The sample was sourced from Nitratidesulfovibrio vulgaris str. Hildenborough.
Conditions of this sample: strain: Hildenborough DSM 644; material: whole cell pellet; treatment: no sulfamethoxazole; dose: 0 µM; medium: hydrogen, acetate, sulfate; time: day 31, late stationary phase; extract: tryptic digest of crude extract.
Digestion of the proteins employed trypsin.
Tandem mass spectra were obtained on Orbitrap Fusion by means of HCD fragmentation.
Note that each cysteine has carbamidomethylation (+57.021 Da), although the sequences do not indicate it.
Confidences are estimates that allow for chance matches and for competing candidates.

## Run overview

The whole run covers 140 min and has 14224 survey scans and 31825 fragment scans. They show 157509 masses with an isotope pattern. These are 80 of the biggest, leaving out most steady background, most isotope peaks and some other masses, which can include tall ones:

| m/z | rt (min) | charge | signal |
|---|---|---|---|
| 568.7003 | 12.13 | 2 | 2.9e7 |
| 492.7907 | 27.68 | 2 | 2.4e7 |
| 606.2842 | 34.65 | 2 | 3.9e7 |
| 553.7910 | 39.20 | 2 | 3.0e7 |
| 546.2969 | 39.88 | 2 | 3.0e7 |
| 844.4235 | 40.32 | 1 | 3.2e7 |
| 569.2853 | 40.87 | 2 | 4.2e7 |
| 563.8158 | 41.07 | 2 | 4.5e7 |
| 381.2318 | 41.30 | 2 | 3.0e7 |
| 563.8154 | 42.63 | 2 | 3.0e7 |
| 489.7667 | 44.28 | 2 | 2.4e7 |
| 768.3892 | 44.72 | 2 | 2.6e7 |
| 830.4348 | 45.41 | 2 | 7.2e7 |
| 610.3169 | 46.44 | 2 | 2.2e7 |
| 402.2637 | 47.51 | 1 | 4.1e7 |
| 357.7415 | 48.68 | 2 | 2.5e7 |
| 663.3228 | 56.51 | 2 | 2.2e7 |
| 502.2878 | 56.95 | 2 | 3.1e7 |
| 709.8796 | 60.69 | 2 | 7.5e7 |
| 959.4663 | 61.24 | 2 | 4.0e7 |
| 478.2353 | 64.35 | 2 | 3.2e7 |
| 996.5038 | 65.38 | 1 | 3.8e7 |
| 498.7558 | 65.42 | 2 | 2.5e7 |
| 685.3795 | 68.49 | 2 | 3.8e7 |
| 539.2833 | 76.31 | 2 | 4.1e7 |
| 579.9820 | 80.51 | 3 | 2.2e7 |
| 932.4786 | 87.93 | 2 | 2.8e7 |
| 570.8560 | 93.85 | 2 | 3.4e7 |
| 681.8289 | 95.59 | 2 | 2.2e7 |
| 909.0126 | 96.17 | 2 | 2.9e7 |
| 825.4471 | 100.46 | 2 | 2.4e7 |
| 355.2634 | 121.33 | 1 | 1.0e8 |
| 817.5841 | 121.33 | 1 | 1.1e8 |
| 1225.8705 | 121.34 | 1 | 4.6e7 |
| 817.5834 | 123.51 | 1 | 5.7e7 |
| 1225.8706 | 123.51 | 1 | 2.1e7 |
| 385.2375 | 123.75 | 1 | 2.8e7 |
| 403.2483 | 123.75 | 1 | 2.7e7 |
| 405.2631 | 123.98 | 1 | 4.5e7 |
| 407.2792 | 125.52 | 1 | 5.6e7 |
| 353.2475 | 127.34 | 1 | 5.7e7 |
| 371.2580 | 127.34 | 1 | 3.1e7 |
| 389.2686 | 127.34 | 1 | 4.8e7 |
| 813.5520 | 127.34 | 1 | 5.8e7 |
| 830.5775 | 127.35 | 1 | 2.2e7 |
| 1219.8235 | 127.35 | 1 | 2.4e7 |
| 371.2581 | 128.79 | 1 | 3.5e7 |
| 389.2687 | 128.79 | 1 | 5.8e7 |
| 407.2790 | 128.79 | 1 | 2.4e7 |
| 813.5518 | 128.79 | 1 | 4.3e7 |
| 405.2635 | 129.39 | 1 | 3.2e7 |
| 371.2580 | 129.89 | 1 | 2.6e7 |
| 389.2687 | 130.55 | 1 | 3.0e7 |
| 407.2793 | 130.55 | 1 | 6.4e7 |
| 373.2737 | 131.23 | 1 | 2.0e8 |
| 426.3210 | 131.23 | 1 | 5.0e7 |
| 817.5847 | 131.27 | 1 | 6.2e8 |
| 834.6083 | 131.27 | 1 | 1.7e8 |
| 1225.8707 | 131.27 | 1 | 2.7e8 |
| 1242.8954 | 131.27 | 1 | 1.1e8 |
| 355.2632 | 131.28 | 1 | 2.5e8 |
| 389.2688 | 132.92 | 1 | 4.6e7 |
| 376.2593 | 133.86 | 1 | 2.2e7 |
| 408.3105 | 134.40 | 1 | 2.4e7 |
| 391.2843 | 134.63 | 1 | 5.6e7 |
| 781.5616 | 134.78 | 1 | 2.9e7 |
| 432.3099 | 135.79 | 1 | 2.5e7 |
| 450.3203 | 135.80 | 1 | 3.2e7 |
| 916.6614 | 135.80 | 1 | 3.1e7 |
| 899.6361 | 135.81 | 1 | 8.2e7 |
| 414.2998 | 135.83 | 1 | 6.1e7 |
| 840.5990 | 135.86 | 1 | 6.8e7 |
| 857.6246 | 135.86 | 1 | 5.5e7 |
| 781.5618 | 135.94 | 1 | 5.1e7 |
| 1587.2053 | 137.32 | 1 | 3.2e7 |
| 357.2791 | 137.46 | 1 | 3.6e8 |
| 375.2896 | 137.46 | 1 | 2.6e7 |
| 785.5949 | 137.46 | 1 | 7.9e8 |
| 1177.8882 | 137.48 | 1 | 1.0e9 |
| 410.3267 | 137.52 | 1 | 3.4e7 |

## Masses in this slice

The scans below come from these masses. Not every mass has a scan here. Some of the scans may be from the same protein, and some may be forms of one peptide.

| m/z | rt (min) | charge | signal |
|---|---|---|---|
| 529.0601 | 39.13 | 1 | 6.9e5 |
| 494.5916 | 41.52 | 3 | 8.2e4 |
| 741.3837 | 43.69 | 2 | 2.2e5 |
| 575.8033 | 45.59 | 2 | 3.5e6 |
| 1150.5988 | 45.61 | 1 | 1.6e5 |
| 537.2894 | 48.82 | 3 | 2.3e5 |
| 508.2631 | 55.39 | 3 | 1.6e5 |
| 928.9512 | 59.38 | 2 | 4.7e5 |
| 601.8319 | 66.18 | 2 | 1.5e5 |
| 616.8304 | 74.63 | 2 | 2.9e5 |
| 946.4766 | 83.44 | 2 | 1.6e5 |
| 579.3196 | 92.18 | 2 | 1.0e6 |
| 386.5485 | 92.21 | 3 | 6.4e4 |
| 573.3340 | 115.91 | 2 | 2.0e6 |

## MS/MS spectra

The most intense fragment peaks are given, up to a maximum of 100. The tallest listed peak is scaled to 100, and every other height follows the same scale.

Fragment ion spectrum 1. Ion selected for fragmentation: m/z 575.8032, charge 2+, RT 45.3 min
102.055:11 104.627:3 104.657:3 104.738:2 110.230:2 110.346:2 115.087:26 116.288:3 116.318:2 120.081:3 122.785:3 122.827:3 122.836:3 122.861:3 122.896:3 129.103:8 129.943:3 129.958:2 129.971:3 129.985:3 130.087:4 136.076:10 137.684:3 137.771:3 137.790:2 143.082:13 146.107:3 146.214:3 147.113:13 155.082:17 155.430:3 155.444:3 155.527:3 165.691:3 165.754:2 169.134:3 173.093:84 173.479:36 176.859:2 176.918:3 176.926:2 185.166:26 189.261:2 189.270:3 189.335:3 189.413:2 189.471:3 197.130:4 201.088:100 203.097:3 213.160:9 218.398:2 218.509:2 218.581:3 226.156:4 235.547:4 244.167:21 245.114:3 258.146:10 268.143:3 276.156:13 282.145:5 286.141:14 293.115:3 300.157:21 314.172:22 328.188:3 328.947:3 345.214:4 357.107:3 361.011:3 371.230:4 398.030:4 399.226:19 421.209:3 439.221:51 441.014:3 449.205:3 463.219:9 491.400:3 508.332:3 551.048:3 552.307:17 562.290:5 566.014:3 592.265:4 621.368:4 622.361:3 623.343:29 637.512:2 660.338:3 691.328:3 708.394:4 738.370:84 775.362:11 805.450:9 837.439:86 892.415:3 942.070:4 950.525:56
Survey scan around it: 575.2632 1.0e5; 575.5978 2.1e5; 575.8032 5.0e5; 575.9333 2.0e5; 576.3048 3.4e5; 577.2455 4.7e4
ID: AEIVDAIYEK
Match confidence: 99%
Peak identities: {"immonium E": 102.055, "y1-H2O": 129.103, "y1-NH3": 130.087, "immonium Y": 136.076, "y1": 147.113, "a2": 173.093, "int IV-CO": 185.166, "b2": 201.088, "int IV": 213.160, "y2-H2O": 258.146, "y2": 276.156, "int VDA": 286.141, "int YE": 293.115, "int DAI": 300.157, "b3": 314.172, "int IVD": 328.188, "int IVDA": 399.226, "y3-H2O": 421.209, "y3": 439.221, "int DAIY": 463.219, "y4": 552.307, "y5": 623.343, "y6": 738.370, "y7": 837.439, "y8": 950.525}

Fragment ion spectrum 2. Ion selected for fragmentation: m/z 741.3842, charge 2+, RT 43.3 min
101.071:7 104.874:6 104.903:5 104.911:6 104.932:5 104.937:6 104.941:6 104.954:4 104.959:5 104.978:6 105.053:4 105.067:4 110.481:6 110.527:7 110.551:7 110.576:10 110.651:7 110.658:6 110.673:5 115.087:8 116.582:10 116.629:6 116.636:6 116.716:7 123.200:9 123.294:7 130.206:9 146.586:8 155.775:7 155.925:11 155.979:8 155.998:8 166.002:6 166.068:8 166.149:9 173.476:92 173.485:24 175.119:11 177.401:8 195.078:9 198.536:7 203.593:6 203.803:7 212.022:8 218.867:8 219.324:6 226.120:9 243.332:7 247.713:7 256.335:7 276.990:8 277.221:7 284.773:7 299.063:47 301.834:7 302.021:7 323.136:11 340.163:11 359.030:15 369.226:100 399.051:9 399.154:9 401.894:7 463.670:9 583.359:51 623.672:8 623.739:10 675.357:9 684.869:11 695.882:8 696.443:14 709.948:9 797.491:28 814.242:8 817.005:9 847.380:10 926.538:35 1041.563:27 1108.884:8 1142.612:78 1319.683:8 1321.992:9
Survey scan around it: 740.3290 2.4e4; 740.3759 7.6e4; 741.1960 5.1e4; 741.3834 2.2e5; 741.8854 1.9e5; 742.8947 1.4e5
ID: NPQTDETITLPPR
Match confidence: 99%
Peak identities: {"immonium Q": 101.071, "y1": 175.119, "b2-NH3": 195.078, "b3-NH3": 323.136, "b3": 340.163, "y3": 369.226, "y5": 583.359, "y12-H2O++": 675.357, "y6": 696.443, "y7": 797.491, "y8": 926.538, "y9": 1041.563, "y10": 1142.612}

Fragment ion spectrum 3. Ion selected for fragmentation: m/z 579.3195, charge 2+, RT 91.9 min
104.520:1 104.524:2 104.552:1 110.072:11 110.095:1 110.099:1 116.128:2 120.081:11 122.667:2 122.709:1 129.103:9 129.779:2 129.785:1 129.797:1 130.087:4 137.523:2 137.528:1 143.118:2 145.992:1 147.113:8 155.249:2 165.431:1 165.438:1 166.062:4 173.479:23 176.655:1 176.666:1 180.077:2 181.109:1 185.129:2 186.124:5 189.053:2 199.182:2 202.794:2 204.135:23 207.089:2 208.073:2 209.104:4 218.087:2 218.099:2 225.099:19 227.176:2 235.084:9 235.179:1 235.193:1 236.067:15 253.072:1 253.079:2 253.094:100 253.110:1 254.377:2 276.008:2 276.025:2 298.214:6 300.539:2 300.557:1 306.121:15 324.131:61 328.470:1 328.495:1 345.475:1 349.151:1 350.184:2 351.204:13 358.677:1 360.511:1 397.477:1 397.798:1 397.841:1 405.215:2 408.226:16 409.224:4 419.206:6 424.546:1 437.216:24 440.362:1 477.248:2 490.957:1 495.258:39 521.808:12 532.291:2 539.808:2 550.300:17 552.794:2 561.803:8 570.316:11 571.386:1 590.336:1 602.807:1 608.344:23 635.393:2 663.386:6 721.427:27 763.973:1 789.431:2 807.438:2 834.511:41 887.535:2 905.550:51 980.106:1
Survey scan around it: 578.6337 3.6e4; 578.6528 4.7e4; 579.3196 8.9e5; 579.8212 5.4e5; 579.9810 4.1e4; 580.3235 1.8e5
ID: DHALLISGFGK
Match confidence: 99%
Peak identities: {"immonium H": 110.072, "immonium F": 120.081, "y1-H2O": 129.103, "y1-NH3": 130.087, "y1": 147.113, "int HA-CO": 181.109, "int AL": 185.129, "y2-H2O": 186.124, "int LL-CO": 199.182, "y2": 204.135, "int HA": 209.104, "a2": 225.099, "int LL": 227.176, "b2-H2O": 235.084, "b2": 253.094, "int ALL": 298.214, "b3-H2O": 306.121, "b3": 324.131, "int SGFG": 349.151, "y3": 351.204, "int ISGF": 405.215, "y4": 408.226, "a4": 409.224, "b4-H2O": 419.206, "b4": 437.216, "y5-H2O": 477.248, "y5": 495.258, "y10++": 521.808, "b5-H2O": 532.291, "b5": 550.300, "p-H2O++": 570.316, "y6-H2O": 590.336, "y6": 608.344, "a6": 635.393, "b6": 663.386, "y7": 721.427, "b8-H2O": 789.431, "b8": 807.438, "y8": 834.511, "y9-H2O": 887.535, "y9": 905.550}

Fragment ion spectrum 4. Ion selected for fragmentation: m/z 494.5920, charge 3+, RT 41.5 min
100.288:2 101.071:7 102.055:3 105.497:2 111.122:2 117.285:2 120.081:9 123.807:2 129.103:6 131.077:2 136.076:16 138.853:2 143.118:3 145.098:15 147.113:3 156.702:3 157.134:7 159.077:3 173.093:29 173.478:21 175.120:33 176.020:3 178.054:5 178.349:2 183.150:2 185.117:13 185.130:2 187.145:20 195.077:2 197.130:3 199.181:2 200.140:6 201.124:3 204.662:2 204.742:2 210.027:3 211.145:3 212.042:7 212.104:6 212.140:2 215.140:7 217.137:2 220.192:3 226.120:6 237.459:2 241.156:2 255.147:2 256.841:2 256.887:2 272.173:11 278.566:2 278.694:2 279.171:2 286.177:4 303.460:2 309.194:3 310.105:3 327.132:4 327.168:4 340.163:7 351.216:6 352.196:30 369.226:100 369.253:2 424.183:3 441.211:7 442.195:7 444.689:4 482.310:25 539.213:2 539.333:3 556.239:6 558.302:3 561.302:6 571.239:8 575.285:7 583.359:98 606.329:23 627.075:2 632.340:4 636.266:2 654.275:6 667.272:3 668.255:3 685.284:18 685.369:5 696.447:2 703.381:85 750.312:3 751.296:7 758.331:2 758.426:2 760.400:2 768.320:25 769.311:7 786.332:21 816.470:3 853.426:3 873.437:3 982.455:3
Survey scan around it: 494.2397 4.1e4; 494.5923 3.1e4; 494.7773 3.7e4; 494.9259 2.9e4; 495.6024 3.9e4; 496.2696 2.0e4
Same neutral mass as scan 2, at another charge, but 2 min earlier. Shared peaks include scan 2's b3, y1, y3, y5 and y6.
ID: NPQTDETITLPPR
Match confidence: 99%
Peak identities: {"immonium Q": 101.071, "immonium E": 102.055, "y1": 175.120, "int LP-CO": 183.150, "y3++": 185.117, "int TI-CO": 187.145, "b2-NH3": 195.077, "int TI-H2O": 197.130, "int LP": 211.145, "b2": 212.104, "int TI": 215.140, "int PQ": 226.120, "y2-NH3": 255.147, "y2": 272.173, "int PQT": 327.168, "b3": 340.163, "y3-H2O": 351.216, "y3-NH3": 352.196, "y3": 369.226, "b4-NH3": 424.183, "b4": 441.211, "int PQTD": 442.195, "y4": 482.310, "b5-NH3": 539.213, "b5": 556.239, "int PQTDE": 571.239, "y5": 583.359, "b6-H2O": 667.272, "b6-NH3": 668.255, "b6": 685.284, "y6": 696.447, "a7": 758.331, "b7-H2O": 768.320, "b7": 786.332, "b9-H2O": 982.455}

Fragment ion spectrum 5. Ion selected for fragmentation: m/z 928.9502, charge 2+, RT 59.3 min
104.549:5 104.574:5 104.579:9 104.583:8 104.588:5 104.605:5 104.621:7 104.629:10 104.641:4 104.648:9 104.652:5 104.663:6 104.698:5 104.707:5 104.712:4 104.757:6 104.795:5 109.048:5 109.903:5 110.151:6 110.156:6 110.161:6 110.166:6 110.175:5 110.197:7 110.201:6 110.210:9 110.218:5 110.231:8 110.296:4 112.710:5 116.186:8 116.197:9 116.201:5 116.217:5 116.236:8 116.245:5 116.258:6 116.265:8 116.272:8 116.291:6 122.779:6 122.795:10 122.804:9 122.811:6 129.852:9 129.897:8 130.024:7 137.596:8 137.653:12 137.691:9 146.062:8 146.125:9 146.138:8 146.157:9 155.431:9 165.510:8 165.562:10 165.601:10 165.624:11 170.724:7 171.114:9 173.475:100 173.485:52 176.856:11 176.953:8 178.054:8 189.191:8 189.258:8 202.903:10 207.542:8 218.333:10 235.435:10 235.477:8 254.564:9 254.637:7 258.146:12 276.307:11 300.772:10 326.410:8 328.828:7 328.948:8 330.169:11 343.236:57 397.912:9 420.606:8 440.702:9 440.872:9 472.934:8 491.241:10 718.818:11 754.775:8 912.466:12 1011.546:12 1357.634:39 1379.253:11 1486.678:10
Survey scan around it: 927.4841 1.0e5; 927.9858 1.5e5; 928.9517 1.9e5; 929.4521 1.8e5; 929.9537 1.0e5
ID: GLSLEGCEVEDEPVPVK
Match confidence: 90%
Peak identities: {"b2": 171.114, "b3": 258.146, "y3": 343.236, "y8": 912.466, "y9": 1011.546, "y12": 1357.634, "y13": 1486.678}

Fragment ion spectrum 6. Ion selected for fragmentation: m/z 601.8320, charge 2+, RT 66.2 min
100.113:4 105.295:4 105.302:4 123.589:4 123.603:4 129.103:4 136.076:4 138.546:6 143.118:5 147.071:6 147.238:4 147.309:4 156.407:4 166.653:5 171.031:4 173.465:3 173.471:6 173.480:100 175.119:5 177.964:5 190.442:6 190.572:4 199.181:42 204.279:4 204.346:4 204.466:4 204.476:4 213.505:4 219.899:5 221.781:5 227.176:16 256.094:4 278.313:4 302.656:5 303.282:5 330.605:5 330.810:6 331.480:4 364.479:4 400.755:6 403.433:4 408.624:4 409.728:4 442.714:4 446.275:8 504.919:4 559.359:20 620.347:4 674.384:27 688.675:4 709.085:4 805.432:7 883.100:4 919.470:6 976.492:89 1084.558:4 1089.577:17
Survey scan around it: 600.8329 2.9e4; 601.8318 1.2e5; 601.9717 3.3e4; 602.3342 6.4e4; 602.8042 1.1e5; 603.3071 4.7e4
ID: ILGNMDIAVTR
Match confidence: 99%
Peak identities: {"y1": 175.119, "a2": 199.181, "b2": 227.176, "y4": 446.275, "y5": 559.359, "y6": 674.384, "y7": 805.432, "y8": 919.470, "y9": 976.492, "y10": 1089.577}

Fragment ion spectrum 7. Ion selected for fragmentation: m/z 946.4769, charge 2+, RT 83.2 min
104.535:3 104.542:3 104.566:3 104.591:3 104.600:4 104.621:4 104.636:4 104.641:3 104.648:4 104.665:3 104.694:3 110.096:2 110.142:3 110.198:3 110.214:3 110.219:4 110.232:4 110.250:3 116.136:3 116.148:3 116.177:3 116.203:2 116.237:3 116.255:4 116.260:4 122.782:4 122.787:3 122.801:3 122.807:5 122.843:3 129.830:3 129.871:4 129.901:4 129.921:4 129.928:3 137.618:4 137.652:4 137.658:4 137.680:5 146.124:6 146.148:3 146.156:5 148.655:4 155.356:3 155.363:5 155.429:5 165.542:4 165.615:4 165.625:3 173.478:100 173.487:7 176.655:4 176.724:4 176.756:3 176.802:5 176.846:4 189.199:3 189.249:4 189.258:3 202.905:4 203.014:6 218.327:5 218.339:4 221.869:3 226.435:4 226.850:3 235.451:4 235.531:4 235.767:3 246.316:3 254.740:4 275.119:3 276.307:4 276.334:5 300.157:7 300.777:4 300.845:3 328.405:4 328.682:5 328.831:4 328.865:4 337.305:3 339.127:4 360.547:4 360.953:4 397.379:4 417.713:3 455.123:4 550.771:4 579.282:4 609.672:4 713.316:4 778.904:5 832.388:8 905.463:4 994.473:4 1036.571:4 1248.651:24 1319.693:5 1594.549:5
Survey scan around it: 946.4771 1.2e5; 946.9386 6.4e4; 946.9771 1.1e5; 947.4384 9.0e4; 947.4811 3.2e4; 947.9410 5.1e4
ID: ADILCAPDIESGNILYK
Match confidence: 90%
Peak identities: {"b3": 300.157, "y8-H2O": 905.463, "y9": 1036.571, "y11": 1248.651, "y12": 1319.693}

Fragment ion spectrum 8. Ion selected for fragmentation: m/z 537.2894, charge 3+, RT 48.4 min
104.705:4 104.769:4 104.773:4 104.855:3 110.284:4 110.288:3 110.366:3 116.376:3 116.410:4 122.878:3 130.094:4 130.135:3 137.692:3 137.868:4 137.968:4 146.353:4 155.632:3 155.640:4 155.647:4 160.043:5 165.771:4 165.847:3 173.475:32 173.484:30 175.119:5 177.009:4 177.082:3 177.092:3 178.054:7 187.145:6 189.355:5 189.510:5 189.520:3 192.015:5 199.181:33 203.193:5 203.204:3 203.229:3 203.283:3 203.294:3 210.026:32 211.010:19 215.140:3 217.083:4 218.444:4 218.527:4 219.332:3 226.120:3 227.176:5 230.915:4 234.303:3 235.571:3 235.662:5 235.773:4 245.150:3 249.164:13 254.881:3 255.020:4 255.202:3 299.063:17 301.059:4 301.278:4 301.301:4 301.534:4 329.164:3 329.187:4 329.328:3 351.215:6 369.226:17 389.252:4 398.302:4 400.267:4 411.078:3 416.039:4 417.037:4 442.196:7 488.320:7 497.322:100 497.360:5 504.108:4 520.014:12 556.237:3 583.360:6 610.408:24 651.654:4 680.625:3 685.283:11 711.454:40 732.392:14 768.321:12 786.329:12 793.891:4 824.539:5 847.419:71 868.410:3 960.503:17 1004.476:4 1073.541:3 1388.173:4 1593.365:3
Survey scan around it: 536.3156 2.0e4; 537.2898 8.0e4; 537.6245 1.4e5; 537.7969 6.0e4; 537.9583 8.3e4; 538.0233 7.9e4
Against scan 4, the neutral mass is about 128.09 Da heavier. Recurring here: scan 4's b5, b6 and b7. Shifted by that mass, divided by the ion's charge: scan 4's y2 to 400.267 (y3 here), y3 to 497.322 (y4 here), y3++ to 249.164 (y4++ here), y4 to 610.408 (y5 here), y5 to 711.454 (y6 here).
ID: NPQTDETITLPPRK
Match confidence: 99%
Peak identities: {"y4++": 249.164, "int PPR": 351.215, "y3": 400.267, "int PQTD": 442.196, "y4": 497.322, "b5": 556.237, "y5": 610.408, "b6": 685.283, "y6": 711.454, "b7-H2O": 768.321, "b7": 786.329, "y7": 824.539}
Looks chimeric with: LLDEDVTLR/2 at m/z 537.29, with y1 175.119, b2 227.176, y3 389.252, y4 488.320, y6 732.392, y7 847.419, y8 960.503

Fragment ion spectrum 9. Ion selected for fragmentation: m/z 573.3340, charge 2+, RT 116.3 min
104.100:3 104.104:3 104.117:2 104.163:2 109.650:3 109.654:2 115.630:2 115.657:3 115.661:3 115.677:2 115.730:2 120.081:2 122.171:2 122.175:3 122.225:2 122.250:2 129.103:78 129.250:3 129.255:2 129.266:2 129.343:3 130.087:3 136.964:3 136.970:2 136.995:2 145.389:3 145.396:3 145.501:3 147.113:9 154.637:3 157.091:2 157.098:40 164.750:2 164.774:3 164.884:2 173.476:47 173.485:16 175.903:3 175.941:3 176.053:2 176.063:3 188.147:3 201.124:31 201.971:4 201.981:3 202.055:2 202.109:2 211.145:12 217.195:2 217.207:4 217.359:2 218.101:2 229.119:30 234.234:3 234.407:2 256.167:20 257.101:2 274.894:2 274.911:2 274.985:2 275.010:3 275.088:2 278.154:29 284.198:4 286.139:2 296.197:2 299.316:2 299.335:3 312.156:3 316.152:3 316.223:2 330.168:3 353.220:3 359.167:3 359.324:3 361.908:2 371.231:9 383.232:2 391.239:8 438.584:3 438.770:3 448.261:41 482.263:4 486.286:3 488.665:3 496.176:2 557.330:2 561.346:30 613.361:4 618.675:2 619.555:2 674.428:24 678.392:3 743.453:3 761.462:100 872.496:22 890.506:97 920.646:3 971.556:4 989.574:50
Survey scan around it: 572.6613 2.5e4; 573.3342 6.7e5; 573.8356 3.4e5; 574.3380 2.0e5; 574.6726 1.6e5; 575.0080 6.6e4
ID: GVVESLLGIMK
Match confidence: 99%
Peak identities: {"a2": 129.103, "y1-NH3": 130.087, "y1": 147.113, "b2": 157.098, "int SL": 201.124, "int VE": 229.119, "b3": 256.167, "y2": 278.154, "int LLG": 284.198, "int ESL-H2O": 312.156, "int VES": 316.152, "int ESL": 330.168, "int SLLG": 371.231, "y3": 391.239, "y4": 448.261, "y9-H2O++": 486.286, "y5": 561.346, "y6": 674.428, "y7-H2O": 743.453, "y7": 761.462, "y8-H2O": 872.496, "y8": 890.506, "y9-H2O": 971.556, "y9": 989.574}

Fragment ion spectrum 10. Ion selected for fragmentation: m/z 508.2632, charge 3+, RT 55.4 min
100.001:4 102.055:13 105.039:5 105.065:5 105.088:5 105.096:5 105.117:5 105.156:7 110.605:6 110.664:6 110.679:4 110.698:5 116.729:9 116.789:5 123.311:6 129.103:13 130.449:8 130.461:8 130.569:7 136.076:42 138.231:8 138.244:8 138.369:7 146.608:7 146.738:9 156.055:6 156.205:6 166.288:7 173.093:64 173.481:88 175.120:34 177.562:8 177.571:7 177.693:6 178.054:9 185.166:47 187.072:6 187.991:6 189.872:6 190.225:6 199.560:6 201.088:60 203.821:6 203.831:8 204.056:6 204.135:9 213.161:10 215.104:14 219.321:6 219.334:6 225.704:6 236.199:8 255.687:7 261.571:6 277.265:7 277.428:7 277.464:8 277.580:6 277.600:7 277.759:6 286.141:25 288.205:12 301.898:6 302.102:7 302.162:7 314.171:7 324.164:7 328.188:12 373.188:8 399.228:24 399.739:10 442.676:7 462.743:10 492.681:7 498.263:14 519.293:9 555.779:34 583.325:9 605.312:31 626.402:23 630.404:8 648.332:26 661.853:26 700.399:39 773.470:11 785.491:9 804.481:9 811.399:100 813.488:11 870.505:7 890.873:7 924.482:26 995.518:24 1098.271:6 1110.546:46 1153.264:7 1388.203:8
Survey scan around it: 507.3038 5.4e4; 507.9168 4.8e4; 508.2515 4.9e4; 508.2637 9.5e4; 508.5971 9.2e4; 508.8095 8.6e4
Relative to scan 1, the neutral mass is about 372.18 Da heavier. The peaks in common include that scan's b2 and b3. Shifted by that mass: scan 1's y1 to 519.293 (y4 here), y2 to 648.332 (y5 here), y3 to 811.399 (y6 here), y4 to 924.482 (y7 here), y5 to 995.518 (y8 here).
ID: AEIVDAIYEKTDR
Match confidence: 99%
Peak identities: {"immonium E": 102.055, "immonium Y": 136.076, "a2": 173.093, "y1": 175.120, "int IV-CO": 185.166, "int DA": 187.072, "b2": 201.088, "int IV": 213.161, "int VD": 215.104, "int VDA": 286.141, "b3": 314.171, "int IVD": 328.188, "y3-H2O": 373.188, "int IVDA": 399.228, "y7++": 462.743, "y8++": 498.263, "y4": 519.293, "y9++": 555.779, "y10++": 605.312, "y5": 648.332, "y11++": 661.853, "y6": 811.399, "y7": 924.482, "y8": 995.518, "y9": 1110.546}

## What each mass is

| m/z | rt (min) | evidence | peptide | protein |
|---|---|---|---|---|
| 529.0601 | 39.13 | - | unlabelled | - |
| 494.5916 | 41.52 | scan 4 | NPQTDETITLPPR | hup-1 |
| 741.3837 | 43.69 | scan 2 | NPQTDETITLPPR | hup-1 |
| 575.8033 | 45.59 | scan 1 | AEIVDAIYEK | hup-1 |
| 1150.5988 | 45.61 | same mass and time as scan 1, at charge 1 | AEIVDAIYEK | hup-1 |
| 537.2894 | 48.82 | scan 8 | NPQTDETITLPPRK | hup-1 |
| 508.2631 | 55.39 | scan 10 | AEIVDAIYEKTDR | hup-1 |
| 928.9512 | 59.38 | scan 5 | GLSLEGCEVEDEPVPVK | ptB |
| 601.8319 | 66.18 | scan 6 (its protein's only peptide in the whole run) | ILGNMDIAVTR | General secretion pathway protein E, putative (Q72CL1) (rests on one peptide) |
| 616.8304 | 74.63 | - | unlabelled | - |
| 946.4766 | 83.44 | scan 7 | ADILCAPDIESGNILYK | ptB |
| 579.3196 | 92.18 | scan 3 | DHALLISGFGK | hup-1 |
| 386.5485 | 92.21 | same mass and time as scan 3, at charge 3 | DHALLISGFGK | hup-1 |
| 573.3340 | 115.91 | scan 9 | GVVESLLGIMK | hup-1 |

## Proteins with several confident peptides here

- Scans 1, 2, 3, 4, 8, 9 and 10: 6 peptides of Integration host factor subunit alpha (hup-1, Q72F19). These scans cover residues 8-20, 27-37, 43-53 and 66-79 of its 95 residues.
- Scans 5 and 7: 2 peptides of Phosphotransbutyrylase (ptB, Q72EF1). These scans cover residues 93-109 and 278-294 of its 343 residues.